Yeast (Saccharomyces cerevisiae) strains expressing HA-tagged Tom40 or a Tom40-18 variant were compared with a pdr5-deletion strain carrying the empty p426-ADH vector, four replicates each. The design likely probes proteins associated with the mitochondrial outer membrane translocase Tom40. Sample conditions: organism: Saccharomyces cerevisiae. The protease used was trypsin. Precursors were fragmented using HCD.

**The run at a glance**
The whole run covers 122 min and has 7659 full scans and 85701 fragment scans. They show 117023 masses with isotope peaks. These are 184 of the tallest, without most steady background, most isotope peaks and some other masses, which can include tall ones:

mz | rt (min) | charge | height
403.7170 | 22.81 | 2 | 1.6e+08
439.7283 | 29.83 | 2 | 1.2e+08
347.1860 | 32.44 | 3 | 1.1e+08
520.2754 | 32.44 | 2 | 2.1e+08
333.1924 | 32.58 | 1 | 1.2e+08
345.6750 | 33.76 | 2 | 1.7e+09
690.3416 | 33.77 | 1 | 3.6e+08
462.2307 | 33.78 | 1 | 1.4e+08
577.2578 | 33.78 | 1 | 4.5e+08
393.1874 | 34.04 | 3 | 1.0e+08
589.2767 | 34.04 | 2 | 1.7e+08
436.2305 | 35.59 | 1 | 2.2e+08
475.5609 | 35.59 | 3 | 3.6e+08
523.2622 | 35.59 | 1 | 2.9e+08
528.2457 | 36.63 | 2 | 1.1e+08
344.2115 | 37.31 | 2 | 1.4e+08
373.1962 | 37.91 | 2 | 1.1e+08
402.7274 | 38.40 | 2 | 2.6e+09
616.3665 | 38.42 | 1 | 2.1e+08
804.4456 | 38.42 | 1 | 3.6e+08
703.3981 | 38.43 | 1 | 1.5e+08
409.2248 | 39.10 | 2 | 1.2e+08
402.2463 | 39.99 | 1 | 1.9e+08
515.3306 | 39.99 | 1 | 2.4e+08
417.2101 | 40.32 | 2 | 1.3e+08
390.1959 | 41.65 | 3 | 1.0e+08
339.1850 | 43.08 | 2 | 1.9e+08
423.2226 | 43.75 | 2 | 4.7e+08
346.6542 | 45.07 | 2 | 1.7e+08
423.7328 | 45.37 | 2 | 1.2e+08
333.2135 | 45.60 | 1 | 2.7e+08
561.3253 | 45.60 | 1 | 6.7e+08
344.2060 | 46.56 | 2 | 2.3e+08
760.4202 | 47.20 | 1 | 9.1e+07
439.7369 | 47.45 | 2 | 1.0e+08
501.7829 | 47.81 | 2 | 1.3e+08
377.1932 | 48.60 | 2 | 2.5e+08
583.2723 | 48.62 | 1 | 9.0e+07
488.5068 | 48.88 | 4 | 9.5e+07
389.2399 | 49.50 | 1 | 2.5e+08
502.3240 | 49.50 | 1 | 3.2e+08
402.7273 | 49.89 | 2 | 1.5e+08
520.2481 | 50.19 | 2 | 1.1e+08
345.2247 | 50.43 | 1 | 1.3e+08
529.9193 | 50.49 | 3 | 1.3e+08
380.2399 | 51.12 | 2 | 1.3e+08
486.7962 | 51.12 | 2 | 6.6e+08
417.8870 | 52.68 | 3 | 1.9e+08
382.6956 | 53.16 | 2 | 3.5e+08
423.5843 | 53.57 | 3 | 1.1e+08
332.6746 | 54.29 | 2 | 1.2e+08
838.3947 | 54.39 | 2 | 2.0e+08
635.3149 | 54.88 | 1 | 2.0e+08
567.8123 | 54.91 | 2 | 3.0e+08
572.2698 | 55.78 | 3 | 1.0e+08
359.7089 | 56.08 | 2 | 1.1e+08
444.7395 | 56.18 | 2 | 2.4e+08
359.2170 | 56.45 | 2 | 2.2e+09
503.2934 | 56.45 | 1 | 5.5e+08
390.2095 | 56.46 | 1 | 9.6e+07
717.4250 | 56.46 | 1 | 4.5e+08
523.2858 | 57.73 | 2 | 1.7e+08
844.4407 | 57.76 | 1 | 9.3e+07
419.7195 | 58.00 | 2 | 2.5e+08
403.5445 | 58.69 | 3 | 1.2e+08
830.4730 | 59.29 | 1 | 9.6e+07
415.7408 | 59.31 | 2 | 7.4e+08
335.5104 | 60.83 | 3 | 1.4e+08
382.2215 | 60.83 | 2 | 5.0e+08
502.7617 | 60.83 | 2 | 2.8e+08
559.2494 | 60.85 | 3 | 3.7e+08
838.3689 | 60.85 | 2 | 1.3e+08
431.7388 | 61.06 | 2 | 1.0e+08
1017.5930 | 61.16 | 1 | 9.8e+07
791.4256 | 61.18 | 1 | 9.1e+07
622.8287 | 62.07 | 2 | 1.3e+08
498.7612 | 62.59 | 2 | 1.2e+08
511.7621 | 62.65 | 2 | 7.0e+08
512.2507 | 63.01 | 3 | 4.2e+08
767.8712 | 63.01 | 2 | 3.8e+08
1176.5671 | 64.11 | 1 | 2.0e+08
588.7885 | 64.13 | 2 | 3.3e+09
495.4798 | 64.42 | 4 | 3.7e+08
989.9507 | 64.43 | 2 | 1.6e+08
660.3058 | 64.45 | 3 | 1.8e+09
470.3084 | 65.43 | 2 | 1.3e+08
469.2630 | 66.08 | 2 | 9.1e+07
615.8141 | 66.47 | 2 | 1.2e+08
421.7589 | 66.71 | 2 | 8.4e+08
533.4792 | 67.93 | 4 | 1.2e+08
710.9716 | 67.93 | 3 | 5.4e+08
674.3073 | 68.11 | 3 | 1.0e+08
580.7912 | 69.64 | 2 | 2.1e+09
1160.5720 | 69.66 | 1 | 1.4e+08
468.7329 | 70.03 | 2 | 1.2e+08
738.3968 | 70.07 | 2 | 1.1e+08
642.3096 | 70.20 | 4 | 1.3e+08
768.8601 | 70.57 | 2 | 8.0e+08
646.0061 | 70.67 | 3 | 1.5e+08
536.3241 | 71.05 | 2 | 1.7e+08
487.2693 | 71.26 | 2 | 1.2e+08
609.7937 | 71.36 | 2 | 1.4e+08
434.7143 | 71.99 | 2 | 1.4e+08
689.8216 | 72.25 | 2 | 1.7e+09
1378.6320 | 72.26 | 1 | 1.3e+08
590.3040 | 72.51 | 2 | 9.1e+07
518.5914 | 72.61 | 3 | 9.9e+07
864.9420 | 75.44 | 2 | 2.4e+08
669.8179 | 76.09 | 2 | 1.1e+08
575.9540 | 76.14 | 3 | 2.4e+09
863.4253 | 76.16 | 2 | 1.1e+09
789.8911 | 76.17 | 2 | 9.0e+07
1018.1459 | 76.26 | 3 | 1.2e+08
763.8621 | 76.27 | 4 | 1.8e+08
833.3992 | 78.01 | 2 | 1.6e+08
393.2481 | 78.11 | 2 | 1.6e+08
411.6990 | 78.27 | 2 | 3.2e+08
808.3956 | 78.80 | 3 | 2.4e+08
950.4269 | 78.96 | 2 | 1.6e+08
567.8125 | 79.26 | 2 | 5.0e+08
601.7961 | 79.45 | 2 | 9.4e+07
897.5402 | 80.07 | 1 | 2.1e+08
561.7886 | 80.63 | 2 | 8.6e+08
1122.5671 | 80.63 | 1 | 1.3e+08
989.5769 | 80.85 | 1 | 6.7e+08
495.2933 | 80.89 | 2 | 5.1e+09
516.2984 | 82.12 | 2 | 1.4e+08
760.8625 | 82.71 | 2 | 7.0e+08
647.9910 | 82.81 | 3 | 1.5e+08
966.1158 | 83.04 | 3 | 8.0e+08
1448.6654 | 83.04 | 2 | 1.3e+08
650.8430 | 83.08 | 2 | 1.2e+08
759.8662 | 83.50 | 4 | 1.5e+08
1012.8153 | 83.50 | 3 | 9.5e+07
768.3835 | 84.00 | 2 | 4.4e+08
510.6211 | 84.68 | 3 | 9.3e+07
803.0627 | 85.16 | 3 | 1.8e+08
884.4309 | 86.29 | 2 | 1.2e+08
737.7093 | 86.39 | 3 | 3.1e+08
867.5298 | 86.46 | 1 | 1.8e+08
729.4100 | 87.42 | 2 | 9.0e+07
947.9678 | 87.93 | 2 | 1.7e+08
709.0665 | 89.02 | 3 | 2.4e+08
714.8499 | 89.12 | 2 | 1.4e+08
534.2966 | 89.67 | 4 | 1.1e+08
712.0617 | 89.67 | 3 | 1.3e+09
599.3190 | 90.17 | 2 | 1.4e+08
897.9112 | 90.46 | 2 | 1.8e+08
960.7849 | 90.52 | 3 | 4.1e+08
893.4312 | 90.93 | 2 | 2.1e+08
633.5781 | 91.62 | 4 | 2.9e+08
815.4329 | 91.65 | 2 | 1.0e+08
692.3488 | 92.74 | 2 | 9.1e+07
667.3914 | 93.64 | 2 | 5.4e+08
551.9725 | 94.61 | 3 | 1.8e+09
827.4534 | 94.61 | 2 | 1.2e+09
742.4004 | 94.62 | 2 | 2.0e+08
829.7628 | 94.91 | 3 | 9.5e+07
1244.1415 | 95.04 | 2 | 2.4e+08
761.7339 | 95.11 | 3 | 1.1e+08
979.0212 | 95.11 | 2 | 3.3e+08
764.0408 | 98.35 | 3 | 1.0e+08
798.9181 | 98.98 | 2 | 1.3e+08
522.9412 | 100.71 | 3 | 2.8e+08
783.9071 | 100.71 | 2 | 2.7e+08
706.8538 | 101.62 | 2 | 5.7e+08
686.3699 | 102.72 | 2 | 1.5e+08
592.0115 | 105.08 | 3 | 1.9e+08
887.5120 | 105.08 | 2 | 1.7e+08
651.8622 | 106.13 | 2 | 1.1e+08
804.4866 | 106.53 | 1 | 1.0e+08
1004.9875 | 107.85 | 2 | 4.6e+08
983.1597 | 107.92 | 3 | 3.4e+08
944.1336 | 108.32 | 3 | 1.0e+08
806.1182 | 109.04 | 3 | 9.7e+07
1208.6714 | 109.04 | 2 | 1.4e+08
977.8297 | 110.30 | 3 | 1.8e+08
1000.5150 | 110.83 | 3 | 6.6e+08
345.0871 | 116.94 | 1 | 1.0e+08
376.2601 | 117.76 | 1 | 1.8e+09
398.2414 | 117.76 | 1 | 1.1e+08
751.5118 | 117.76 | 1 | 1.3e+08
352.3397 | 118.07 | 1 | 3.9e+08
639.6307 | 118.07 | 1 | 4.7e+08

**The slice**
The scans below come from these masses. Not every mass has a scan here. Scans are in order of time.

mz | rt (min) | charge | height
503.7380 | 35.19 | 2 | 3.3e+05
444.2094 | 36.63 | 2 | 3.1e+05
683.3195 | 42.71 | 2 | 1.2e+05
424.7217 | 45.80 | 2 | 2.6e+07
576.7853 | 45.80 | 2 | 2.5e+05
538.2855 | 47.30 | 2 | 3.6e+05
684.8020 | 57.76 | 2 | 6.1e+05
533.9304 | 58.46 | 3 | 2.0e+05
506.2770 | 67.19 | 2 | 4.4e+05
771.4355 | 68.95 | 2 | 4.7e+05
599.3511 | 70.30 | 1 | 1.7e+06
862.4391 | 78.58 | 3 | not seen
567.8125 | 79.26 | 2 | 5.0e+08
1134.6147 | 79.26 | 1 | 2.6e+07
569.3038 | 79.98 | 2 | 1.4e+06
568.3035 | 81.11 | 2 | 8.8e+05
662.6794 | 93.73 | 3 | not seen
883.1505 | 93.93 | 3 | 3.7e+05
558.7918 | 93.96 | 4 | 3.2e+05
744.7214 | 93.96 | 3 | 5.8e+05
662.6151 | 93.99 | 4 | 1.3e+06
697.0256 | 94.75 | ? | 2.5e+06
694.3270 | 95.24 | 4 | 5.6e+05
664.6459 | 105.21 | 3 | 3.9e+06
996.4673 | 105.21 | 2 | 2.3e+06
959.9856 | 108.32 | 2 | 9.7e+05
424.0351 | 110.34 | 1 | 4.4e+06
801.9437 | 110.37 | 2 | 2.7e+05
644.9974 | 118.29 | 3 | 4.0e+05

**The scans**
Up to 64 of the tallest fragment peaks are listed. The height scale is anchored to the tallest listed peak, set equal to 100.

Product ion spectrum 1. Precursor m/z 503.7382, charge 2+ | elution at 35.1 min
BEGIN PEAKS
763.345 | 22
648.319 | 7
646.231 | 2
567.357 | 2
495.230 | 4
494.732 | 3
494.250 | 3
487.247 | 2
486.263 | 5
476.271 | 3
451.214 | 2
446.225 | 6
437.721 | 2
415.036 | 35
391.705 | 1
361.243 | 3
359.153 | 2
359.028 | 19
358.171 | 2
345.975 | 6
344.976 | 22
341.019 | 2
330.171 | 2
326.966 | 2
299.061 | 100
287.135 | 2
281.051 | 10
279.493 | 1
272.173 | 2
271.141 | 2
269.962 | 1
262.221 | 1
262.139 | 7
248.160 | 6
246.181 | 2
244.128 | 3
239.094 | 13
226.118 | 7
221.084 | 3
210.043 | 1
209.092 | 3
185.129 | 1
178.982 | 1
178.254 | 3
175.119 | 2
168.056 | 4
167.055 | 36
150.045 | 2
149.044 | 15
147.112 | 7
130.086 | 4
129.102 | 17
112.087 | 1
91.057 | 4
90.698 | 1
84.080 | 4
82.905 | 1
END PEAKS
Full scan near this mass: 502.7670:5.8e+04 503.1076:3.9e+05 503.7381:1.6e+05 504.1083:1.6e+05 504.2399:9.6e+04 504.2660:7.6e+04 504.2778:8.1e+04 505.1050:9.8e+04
Assignments: 147.11 [y1 +K], 248.16 [y2 +T], 361.24 [y3 +I], 476.27 [y4 +D], 648.32 [y6 +GN(+0.98)], 763.35 [y7 +D], 446.23 [y8^2 +K], 244.13 [b2 +DK], 359.15 [b3 +D], 646.23 [b6 +GN(+0.98)D], 129.10 [y1-18], 130.09 [y1-17], 226.12 [b2-18], 494.73 [p-18^2], 495.23 [p-17^2], 84.08 [imm(K-17)]
Proposed peptide: DKDGN(+0.98)DITK (good)

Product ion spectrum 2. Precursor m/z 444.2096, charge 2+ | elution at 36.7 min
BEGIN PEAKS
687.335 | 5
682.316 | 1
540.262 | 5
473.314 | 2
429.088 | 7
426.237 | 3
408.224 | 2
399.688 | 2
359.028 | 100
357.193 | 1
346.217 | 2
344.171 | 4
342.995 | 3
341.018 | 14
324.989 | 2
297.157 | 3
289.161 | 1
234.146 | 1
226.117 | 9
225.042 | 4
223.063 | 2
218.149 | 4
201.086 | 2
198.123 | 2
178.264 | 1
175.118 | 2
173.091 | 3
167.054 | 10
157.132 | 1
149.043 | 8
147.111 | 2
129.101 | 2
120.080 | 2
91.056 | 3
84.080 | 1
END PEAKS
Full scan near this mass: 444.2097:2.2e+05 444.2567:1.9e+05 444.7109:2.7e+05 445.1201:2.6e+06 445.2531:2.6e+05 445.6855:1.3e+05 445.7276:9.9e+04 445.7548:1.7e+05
Assignments: 175.12 [y1 +R], 289.16 [y2 +N], 540.26 [y5 +GGH], 687.34 [y6 +F], 344.17 [y6^2], 201.09 [b2 +AE], 399.69 [y7-18^2], 173.09 [a2], 120.08 [imm(F)]
Proposed peptide: AEFGGHNR (good)

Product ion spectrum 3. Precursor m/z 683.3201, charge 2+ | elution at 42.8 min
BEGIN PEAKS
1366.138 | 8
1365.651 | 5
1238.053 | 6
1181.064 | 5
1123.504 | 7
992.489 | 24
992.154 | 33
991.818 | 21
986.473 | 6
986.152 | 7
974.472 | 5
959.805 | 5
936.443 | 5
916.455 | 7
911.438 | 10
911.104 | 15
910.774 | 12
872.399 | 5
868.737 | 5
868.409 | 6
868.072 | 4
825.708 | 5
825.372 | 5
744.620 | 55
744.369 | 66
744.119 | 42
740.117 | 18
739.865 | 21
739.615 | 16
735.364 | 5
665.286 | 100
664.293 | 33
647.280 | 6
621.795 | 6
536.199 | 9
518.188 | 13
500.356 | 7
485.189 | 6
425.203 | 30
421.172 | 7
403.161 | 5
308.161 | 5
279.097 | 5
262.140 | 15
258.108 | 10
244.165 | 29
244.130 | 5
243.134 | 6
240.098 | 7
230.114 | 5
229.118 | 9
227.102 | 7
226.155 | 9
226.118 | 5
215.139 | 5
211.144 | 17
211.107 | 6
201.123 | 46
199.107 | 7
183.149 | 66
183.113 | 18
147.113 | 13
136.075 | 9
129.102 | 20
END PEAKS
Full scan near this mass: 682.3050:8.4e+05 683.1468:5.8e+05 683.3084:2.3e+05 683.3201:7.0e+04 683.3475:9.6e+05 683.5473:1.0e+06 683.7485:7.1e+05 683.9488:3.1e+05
Assignments: 147.11 [y1 +K], 1123.50 [y10], 243.13 [b2 +IE], 129.10 [y1-18], 215.14 [a2]
Proposed peptide: IEAASTTQDQC[+71.0371]K (tentative)

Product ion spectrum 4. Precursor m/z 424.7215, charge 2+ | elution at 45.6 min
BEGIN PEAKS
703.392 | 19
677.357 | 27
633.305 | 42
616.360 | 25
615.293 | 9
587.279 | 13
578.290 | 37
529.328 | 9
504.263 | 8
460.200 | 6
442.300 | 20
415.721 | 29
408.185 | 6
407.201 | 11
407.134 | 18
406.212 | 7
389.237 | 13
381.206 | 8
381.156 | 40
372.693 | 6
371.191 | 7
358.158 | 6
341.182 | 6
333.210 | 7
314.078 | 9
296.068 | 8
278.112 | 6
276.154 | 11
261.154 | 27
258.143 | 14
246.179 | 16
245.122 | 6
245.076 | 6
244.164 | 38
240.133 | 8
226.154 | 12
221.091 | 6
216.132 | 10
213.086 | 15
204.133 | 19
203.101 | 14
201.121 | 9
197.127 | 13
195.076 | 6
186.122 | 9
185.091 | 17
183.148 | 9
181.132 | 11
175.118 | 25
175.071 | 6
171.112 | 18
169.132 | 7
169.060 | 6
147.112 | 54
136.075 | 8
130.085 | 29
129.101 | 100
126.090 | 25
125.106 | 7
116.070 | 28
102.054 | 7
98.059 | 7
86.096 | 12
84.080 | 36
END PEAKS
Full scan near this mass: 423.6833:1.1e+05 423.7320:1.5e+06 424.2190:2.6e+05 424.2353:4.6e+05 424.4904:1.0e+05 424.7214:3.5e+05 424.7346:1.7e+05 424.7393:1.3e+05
Assignments: none made
Proposed peptide: unassigned

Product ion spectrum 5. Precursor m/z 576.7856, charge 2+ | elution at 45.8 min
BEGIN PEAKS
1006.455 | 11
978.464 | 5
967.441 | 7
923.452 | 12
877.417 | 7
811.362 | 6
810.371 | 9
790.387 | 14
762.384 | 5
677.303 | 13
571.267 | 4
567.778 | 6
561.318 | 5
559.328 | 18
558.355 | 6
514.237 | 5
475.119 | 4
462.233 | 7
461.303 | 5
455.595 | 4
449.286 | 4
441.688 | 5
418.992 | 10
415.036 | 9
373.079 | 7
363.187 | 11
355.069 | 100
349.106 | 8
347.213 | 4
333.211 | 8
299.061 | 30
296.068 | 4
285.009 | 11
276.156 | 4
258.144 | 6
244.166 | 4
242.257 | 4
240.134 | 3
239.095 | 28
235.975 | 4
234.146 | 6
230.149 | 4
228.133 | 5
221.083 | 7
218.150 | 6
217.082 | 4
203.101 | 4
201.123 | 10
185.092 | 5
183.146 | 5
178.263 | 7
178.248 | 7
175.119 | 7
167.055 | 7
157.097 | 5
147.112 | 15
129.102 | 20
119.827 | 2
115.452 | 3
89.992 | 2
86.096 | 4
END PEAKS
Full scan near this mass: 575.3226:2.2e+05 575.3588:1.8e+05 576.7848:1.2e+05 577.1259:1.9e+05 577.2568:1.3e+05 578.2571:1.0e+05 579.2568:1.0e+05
Assignments: 147.11 [y1 +K], 276.16 [y2 +E], 363.19 [y3 +S], 514.24 [b4], 677.30 [b5 +Y], 790.39 [b6 +I], 877.42 [b7 +S], 1006.46 [b8 +E], 129.10 [y1-18], 258.14 [y2-18], 978.46 [y8-18], 762.38 [a6], 567.78 [p-18^2], 86.10 [imm(L/I)]
Proposed peptide: RNENYISEK (firm)

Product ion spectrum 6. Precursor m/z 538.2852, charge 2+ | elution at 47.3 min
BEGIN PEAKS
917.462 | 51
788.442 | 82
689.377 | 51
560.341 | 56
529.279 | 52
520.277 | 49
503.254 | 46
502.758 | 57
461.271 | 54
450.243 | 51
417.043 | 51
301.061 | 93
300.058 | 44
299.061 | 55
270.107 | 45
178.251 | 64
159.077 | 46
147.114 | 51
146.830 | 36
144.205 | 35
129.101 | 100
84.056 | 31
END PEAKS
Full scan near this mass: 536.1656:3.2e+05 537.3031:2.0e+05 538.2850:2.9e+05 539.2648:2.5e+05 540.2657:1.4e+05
Assignments: 147.11 [y1 +K], 461.27 [y4 +GEK], 560.34 [y5 +V], 689.38 [y6 +E], 788.44 [y7 +V], 502.76 [y9^2 +SE], 159.08 [b2 +AS], 129.10 [y1-18], 450.24 [y8-18^2], 270.11 [b3-18], 529.28 [p-18^2]
Proposed peptide: ASEVEVGEKK (firm)

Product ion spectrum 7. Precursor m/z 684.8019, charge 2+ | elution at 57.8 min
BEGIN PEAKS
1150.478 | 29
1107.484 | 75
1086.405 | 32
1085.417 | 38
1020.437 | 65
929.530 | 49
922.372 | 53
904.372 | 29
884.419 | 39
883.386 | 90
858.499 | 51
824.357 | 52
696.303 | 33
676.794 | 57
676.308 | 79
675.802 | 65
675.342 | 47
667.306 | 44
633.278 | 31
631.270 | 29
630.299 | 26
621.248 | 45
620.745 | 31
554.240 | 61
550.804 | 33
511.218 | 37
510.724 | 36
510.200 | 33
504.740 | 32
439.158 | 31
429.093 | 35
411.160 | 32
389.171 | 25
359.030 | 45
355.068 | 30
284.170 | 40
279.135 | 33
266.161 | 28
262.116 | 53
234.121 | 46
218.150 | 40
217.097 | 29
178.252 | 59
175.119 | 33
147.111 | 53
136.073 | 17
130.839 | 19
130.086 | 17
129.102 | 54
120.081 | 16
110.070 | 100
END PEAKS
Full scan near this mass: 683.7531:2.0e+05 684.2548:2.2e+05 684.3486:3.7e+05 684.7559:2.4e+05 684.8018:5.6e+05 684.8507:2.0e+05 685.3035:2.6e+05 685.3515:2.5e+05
Assignments: 147.11 [y1 +K], 284.17 [y2 +H], 883.39 [y7], 1020.44 [y8 +H], 510.72 [y8^2], 1107.48 [y9 +S], 554.24 [y9^2], 262.12 [b2 +NF], 922.37 [b8], 1085.42 [b9 +Y], 129.10 [y1-18], 130.09 [y1-17], 234.12 [a2], 110.07 [imm(H)], 120.08 [imm(F)], 136.07 [imm(Y)]
Proposed peptide: NFSHGSYEYHK (firm)

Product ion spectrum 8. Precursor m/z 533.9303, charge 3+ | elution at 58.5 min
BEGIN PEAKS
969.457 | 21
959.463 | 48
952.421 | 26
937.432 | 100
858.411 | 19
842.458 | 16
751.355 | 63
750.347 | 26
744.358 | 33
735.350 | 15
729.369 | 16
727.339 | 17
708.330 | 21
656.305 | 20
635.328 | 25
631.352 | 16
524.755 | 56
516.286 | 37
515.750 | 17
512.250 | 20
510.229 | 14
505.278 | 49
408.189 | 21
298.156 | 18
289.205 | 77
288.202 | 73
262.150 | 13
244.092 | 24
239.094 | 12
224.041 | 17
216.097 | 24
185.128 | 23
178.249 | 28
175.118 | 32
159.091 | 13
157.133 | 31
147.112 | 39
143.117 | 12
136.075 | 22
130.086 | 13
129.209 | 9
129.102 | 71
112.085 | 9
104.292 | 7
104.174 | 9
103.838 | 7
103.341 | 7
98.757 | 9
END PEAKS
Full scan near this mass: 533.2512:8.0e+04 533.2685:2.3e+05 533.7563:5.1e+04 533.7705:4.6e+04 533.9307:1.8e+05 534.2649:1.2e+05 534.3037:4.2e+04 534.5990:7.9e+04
Assignments: 147.11 [y1 +K], 505.28 [y4 +PNF], 729.37 [y6 +SH], 858.41 [y7 +E], 959.46 [y8 +T], 708.33 [y12^2], 185.13 [b2 +IA], 727.34 [b13^2], 129.10 [y1-18], 130.09 [y1-17], 157.13 [a2]
Proposed peptide: IANENVTESHPNFK (good)

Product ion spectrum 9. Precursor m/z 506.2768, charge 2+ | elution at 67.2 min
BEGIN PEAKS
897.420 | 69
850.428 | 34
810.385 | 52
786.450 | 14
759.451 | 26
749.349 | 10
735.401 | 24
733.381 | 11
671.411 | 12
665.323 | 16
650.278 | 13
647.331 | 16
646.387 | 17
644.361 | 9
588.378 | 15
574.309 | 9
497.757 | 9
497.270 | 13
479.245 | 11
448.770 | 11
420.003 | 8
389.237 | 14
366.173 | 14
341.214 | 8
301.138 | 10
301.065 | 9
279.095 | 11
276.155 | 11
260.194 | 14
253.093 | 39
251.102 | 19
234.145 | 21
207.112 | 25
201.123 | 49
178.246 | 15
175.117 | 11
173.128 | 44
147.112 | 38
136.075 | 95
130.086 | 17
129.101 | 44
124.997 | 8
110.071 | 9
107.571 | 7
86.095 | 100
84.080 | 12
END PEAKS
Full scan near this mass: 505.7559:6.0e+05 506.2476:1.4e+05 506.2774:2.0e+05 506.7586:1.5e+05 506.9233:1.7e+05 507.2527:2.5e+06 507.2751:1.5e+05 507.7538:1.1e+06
Assignments: 147.11 [y1 +K], 234.15 [y2 +S], 646.39 [y6], 759.45 [y7 +L], 448.77 [y8^2 +H], 253.09 [b2 +DH], 366.17 [b3 +L], 665.32 [b6 +IDA], 129.10 [y1-18], 130.09 [y1-17], 201.12 [y4-17^2], 497.27 [p-18^2], 497.76 [p-17^2], 84.08 [imm(K-17)], 86.10 [imm(L/I)], 110.07 [imm(H)]
Proposed peptide: DHLIDAISK (good)

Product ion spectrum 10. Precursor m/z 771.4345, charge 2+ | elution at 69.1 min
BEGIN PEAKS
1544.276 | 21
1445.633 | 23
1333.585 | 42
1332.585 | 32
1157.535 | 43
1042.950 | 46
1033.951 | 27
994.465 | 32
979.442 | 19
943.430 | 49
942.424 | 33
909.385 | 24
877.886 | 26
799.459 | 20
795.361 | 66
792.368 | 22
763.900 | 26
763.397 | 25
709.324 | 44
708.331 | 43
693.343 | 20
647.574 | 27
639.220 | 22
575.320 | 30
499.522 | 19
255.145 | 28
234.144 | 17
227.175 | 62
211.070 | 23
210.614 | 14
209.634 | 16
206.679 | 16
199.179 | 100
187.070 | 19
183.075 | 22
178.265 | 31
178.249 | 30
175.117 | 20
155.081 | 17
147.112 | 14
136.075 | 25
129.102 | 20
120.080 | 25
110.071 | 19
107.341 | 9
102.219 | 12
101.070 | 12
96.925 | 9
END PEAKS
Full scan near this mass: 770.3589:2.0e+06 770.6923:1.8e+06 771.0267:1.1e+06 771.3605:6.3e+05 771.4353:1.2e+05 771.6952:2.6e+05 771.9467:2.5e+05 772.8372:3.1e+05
Assignments: none made
Proposed peptide: unassigned

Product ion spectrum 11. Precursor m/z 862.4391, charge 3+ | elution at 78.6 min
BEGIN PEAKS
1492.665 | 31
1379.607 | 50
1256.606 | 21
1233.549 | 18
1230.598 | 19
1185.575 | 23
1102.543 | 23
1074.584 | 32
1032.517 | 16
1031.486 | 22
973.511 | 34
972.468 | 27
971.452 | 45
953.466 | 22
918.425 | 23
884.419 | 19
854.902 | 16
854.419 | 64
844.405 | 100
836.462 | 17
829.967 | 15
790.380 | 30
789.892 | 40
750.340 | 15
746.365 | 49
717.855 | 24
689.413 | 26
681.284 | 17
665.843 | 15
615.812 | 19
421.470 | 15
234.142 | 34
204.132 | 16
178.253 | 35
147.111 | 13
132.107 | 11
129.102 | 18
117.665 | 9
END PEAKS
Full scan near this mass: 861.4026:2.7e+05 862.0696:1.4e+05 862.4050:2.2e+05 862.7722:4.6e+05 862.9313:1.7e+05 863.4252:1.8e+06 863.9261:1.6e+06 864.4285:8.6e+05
Assignments: 147.11 [y1 +K], 204.13 [y2 +G], 884.42 [y9], 971.45 [y10 +S], 1185.58 [y12 +TI], 1256.61 [y13 +A], 918.43 [b8], 1102.54 [b10 +IA], 1230.60 [b11 +Q], 615.81 [b11^2], 129.10 [y1-18]
Proposed peptide: KEITTSEEIAQVATISANGDSHVGK (good)

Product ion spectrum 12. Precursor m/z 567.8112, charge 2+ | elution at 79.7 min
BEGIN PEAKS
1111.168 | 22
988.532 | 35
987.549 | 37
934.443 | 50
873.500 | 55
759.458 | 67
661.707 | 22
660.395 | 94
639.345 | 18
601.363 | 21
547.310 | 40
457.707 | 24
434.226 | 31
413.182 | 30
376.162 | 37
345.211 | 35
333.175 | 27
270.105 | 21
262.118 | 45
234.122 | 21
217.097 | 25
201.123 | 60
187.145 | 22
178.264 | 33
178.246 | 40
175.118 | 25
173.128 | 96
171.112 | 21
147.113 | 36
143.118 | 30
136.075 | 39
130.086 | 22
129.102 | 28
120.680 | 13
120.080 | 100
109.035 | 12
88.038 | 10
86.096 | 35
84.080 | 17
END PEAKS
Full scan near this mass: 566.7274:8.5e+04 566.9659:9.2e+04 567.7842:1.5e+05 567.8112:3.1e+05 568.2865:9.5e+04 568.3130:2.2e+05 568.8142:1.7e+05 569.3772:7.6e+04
Assignments: 147.11 [y1 +K], 333.18 [y3 +AD], 434.23 [y4 +T], 547.31 [y5 +L], 660.40 [y6 +L], 759.46 [y7 +V], 987.55 [y9 +NN], 262.12 [b2 +FN], 376.16 [b3 +N], 873.50 [b8], 129.10 [y1-18], 130.09 [y1-17], 234.12 [a2], 84.08 [imm(K-17)], 86.10 [imm(L/I)], 88.04 [imm(D)], 120.08 [imm(F)]
Proposed peptide: FNNVLLTADK (firm)

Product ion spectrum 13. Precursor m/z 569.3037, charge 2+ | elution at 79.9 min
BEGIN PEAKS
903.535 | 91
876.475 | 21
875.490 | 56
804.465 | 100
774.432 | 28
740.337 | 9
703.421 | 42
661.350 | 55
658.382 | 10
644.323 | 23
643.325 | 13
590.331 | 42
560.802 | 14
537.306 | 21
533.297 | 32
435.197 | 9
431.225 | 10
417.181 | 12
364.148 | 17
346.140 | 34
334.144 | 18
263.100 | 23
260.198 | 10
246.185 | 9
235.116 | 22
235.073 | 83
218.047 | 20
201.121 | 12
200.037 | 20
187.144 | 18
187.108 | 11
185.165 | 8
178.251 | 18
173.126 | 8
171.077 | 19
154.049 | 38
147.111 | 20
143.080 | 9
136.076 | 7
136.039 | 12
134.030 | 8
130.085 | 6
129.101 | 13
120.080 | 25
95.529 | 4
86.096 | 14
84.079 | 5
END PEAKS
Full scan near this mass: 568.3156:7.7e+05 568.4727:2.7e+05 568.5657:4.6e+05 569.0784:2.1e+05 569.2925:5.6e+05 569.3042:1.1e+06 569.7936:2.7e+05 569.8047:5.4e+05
Assignments: 147.11 [y1 +K], 246.19 [y2 +V], 590.33 [y5 +GC[+71.0371]L], 703.42 [y6 +L], 804.47 [y7 +T], 903.54 [y8 +V], 235.07 [b2 +SM[+15.9949]], 334.14 [b3 +V], 435.20 [b4 +T], 129.10 [y1-18], 130.09 [y1-17], 171.08 [b2-64], 417.18 [b4-18], 537.31 [p-64^2], 84.08 [imm(K-17)], 86.10 [imm(L/I)]
Proposed peptide: SM[+15.9949]VTLGC[+71.0371]LVK (good)

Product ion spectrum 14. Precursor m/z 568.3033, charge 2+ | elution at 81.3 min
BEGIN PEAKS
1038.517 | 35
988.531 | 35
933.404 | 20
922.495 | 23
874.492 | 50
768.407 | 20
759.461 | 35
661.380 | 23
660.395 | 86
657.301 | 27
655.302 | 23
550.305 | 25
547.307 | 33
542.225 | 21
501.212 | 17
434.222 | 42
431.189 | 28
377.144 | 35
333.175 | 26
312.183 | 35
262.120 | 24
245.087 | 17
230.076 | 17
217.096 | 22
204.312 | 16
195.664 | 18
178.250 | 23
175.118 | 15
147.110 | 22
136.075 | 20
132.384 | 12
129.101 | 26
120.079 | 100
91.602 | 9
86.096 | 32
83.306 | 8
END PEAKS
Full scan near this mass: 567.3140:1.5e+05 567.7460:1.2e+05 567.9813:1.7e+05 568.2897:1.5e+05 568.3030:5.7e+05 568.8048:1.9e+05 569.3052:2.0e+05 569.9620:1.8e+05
Against scan 12, the neutral mass is about 0.98 Da heavier. The peaks in common include scan 12's b2, y1, y3, y4, y5, y6 and y7. Shifted by that mass: scan 12's b3 to 377.14, y9 to 988.53.
Assignments: 147.11 [y1 +K], 333.18 [y3 +AD], 434.22 [y4 +T], 547.31 [y5 +L], 660.40 [y6 +L], 759.46 [y7 +V], 874.49 [y8 +N(+0.98)], 988.53 [y9 +N], 262.12 [b2 +FN], 377.14 [b3 +N(+0.98)], 129.10 [y1-18], 245.09 [b2-17], 230.08 [internal-NN(+0.98)], 86.10 [imm(L/I)], 120.08 [imm(F)]
Proposed peptide: FNN(+0.98)VLLTADK (firm)

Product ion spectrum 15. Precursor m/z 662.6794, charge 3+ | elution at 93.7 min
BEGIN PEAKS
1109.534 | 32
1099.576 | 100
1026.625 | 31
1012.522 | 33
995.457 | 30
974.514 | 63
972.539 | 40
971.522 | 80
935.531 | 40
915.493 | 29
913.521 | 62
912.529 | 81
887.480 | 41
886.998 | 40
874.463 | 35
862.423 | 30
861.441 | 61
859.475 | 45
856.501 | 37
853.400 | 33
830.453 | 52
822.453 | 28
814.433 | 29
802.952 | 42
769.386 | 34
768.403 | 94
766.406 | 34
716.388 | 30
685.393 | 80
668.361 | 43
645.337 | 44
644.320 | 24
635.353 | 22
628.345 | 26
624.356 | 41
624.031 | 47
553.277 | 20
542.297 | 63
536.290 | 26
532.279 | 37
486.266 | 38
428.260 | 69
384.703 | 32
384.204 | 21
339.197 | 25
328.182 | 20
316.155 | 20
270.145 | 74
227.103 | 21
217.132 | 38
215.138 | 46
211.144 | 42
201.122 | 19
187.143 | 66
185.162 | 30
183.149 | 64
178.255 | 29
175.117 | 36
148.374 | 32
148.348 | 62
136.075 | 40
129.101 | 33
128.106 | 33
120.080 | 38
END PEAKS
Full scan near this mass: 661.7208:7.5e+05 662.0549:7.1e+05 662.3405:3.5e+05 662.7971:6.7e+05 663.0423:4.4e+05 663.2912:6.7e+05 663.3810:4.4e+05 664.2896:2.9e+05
Assignments: 175.12 [y1 +R], 542.30 [y5], 768.40 [y7 +PE], 384.70 [y7^2], 1012.52 [y9 +PF], 384.20 [b3 +FVH], 861.44 [b8], 974.51 [b9 +I], 536.29 [b10^2 +P], 120.08 [imm(F)], 136.08 [imm(Y)]
Proposed peptide: FVHLSGGYIPFPEPVGNR (good)

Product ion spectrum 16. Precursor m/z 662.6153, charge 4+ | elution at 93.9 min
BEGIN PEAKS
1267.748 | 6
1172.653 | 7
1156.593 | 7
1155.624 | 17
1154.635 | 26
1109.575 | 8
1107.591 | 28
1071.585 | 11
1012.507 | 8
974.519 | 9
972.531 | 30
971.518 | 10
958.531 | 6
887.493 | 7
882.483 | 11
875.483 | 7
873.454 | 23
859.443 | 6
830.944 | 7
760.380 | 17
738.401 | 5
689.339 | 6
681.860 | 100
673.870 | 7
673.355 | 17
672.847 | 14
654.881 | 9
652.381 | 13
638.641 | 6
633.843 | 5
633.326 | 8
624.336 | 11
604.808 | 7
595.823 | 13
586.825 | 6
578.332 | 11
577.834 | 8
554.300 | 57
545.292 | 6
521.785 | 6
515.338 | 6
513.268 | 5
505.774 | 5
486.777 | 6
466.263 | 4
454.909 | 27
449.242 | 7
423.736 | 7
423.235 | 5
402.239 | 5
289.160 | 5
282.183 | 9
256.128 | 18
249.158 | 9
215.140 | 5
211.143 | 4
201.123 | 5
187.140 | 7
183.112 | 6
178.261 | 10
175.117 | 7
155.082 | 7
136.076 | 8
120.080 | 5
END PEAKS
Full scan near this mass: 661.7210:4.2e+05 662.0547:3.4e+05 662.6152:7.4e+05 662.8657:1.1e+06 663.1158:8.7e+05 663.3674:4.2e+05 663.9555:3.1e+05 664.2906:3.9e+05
Assignments: 175.12 [y1 +R], 289.16 [y2 +N], 402.24 [y3 +I], 515.34 [y4 +L], 652.38 [y5 +H], 882.48 [y7 +TE], 505.77 [y8^2 +Q], 1107.59 [y9 +P], 554.30 [y9^2], 633.33 [y11^2 +GT], 681.86 [y12^2 +P], 454.91 [y12^3], 738.40 [y13^2 +L], 689.34 [b5], 760.38 [b6 +A], 873.45 [b7 +I], 972.53 [b8 +V], 486.78 [b8^2], 1071.59 [b9 +V], 1172.65 [b10 +T], 586.83 [b10^2], 545.29 [y9-18^2], 595.82 [y10-18^2], 624.34 [y11-18^2], 672.85 [y12-18^2], 673.36 [y12-17^2], 1154.64 [b10-18], 1155.62 [b10-17], 249.16 [a2], 155.08 [internal-PG], 183.11 [internal-VT-18], 201.12 [internal-VT], 211.14 [internal-LP], 215.14 [internal-TL], 256.13 [internal-PGT], 120.08 [imm(F)], 136.08 [imm(Y)]
Proposed peptide: LYQFHAIVVTLPGTPQTEHLINR (firm)

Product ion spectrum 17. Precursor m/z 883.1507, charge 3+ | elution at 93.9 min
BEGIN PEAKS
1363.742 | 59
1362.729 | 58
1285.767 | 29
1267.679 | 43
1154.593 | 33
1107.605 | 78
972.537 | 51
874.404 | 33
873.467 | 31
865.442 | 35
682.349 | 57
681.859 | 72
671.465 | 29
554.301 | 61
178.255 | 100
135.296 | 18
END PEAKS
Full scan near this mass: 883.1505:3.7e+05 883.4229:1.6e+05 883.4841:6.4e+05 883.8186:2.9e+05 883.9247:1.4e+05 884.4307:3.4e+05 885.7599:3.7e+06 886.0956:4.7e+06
The same neutral mass as scan 16, at another charge and at about the same time. The peaks in common include scan 16's b7, b8, y9, y9^2 and y12^2.
Assignments: 1107.61 [y9], 554.30 [y9^2], 1362.73 [y12 +PGT], 681.86 [y12^2], 1267.68 [y22^2], 873.47 [b7], 972.54 [b8 +V], 865.44 [y7-17], 1363.74 [y12+i]
Proposed peptide: LYQFHAIVVTLPGTPQTEHLINR (tentative)

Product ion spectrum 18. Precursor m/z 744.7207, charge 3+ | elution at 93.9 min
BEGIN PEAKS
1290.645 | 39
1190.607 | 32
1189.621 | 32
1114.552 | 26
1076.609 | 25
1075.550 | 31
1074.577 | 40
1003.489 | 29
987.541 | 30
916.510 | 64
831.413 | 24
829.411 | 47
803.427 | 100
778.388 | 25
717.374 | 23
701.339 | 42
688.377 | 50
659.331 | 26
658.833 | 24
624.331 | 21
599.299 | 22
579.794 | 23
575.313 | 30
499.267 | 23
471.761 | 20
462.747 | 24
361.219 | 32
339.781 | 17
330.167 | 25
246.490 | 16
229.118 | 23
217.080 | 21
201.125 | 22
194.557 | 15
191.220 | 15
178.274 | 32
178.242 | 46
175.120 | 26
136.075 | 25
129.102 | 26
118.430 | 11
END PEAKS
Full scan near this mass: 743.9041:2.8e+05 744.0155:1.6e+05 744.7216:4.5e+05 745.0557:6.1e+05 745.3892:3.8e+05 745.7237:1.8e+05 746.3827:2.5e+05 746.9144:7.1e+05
Assignments: 175.12 [y1 +R], 361.22 [y3 +SV], 575.31 [y5 +VD], 803.43 [y7 +DI], 916.51 [y8 +I], 987.54 [y9 +A], 1074.58 [y10 +S], 1189.62 [y11 +D], 1290.65 [y12 +T], 499.27 [b4], 829.41 [b7 +SDK], 471.76 [b8^2 +L], 579.79 [b10^2 +TD], 658.83 [b12^2 +SA], 462.75 [b8-18^2], 201.13 [internal-ID-28], 217.08 [internal-TD], 229.12 [internal-ID], 330.17 [internal-LTD], 659.33 [b12^2+i]
Proposed peptide: NRIDSDKLTDSAIDIVDSVR (firm)

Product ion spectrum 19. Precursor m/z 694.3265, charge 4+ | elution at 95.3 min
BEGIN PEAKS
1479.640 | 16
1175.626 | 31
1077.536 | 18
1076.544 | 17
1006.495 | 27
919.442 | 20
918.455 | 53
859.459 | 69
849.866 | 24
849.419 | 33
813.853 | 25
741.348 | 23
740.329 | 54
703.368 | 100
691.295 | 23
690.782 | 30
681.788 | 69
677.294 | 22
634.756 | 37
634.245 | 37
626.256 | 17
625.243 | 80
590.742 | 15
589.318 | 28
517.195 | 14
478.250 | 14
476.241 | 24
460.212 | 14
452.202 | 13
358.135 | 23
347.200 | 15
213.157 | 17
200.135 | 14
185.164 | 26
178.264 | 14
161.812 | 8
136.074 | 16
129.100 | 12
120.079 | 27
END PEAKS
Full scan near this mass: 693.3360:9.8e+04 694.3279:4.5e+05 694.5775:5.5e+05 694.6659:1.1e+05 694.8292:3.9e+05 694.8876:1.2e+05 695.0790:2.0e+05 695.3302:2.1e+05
Assignments: 347.20 [y3 +TAR], 476.24 [y4 +E], 589.32 [y5 +L], 703.37 [y6 +N], 859.46 [y8 +GV], 1006.50 [y9 +M(+15.99)], 1077.54 [y10 +A], 517.20 [b9^2], 590.74 [b10^2 +F], 634.25 [b11^2 +S], 690.78 [b12^2 +I], 1479.64 [b13 +V], 740.33 [b13^2], 813.85 [b14^2 +F], 691.30 [b19^3], 919.44 [y17-18^2], 625.24 [b11-18^2], 681.79 [b12-18^2], 185.16 [internal-IV-28], 213.16 [internal-IV], 120.08 [imm(F)]
Proposed peptide: DVHDGHEENFSIVFAAM(+15.99)GVNLETAR (firm)

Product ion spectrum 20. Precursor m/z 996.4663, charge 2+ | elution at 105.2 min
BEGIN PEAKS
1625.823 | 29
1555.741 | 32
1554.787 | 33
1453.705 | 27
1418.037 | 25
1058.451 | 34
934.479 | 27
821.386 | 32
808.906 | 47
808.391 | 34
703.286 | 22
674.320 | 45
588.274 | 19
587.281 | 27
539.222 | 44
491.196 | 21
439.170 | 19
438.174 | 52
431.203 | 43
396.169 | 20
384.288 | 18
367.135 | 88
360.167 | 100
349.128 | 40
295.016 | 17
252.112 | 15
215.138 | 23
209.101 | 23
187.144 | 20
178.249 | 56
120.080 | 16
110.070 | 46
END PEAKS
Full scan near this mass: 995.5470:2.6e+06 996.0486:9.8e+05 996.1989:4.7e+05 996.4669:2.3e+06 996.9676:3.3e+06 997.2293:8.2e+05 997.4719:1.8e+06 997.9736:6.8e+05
Assignments: 360.17 [y3 +HGF], 431.20 [y4 +A], 674.32 [y7 +SGV], 821.39 [y8 +F], 934.48 [y9 +L], 1453.71 [y13], 1554.79 [y14 +T], 1625.82 [y15 +A], 367.14 [b3 +DNH], 438.17 [b4 +A], 539.22 [b5 +T], 1058.45 [b9], 349.13 [b3-18], 209.10 [internal-HA], 110.07 [imm(H)], 120.08 [imm(F)]
Proposed peptide: DNHATYQLDLFSGVAHGF (good)

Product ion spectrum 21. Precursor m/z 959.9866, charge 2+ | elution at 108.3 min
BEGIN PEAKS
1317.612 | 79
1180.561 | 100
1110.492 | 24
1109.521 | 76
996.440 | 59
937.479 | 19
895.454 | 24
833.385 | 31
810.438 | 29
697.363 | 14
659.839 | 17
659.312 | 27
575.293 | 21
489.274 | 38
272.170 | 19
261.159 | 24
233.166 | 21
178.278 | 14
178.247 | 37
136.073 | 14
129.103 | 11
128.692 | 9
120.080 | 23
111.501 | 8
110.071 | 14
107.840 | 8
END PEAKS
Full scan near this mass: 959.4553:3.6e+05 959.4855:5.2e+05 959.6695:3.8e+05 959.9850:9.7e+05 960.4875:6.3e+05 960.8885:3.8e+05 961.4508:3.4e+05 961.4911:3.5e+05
Assignments: 575.29 [y5], 833.39 [y7 +EE], 996.44 [y8 +Y], 1109.52 [y9 +I], 1180.56 [y10 +A], 1317.61 [y11 +H], 659.31 [y11^2], 261.16 [b2 +LF], 489.27 [b4 +LD], 810.44 [b7 +IHA], 233.17 [a2], 110.07 [imm(H)], 120.08 [imm(F)], 136.07 [imm(Y)]
Proposed peptide: LFLDIHAIYEEQQGSR (firm)

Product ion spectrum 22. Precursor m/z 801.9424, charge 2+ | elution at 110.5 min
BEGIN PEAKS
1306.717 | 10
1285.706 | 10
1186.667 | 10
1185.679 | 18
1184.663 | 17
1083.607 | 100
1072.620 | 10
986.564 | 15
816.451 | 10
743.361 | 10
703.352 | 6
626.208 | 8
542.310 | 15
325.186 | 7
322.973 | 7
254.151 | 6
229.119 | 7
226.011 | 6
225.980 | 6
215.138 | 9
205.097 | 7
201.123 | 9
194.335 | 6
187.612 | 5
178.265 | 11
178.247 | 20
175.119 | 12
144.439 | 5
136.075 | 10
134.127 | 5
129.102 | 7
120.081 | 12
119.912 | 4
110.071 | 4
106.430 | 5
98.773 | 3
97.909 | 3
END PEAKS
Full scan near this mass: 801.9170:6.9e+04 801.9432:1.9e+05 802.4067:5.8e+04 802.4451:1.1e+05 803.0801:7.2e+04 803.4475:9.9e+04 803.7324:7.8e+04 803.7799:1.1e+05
Assignments: 175.12 [y1 +R], 816.45 [y6], 986.56 [y8 +GL], 1083.61 [y9 +P], 542.31 [y9^2], 1184.66 [y10 +T], 1285.71 [y11 +T], 205.10 [b2 +FG], 215.14 [internal-LT], 325.19 [internal-PGLG], 120.08 [imm(F)]
Proposed peptide: FGLTTPGLGWVLWR (firm)

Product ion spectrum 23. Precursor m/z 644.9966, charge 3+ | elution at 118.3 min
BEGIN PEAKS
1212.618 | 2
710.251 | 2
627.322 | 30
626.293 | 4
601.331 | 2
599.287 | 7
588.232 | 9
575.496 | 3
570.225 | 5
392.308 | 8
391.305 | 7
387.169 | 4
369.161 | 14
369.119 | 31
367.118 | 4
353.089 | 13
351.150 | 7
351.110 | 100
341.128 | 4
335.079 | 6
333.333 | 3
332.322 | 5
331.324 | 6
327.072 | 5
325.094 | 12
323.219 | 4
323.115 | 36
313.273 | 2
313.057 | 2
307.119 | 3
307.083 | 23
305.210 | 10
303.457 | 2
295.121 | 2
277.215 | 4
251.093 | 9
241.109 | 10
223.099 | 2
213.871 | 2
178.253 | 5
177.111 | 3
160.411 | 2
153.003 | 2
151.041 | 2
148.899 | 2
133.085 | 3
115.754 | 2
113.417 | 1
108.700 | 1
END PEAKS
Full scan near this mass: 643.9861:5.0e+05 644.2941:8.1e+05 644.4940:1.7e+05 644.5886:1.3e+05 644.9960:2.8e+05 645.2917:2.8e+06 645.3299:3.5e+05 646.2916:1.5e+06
Assignments: none made
Proposed peptide: unknown

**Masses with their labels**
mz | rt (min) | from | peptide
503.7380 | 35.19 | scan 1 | DKDGN(+0.98)DITK
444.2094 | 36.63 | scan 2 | AEFGGHNR
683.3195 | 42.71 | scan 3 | IEAASTTQDQC[+71.0371]K (uncertain)
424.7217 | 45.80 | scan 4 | unassigned
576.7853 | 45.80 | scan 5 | RNENYISEK
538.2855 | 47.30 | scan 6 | ASEVEVGEKK
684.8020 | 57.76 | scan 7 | NFSHGSYEYHK
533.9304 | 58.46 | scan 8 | IANENVTESHPNFK
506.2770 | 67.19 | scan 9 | DHLIDAISK
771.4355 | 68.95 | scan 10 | unassigned
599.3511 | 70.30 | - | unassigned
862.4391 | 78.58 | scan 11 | KEITTSEEIAQVATISANGDSHVGK
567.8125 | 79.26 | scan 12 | FNNVLLTADK
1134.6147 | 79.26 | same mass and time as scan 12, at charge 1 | FNNVLLTADK
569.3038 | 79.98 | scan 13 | SM[+15.9949]VTLGC[+71.0371]LVK
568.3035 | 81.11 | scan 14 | FNN(+0.98)VLLTADK
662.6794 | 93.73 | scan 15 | FVHLSGGYIPFPEPVGNR
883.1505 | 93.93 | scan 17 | LYQFHAIVVTLPGTPQTEHLINR (uncertain)
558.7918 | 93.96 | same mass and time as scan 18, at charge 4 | NRIDSDKLTDSAIDIVDSVR
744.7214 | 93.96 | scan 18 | NRIDSDKLTDSAIDIVDSVR
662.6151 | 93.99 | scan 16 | LYQFHAIVVTLPGTPQTEHLINR
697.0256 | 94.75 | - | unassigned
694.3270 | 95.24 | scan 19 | DVHDGHEENFSIVFAAM(+15.99)GVNLETAR
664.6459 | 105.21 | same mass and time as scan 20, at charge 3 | DNHATYQLDLFSGVAHGF
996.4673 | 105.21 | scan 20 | DNHATYQLDLFSGVAHGF
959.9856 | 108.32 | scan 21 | LFLDIHAIYEEQQGSR
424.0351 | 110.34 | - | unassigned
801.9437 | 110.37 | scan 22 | FGLTTPGLGWVLWR
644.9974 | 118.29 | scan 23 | unassigned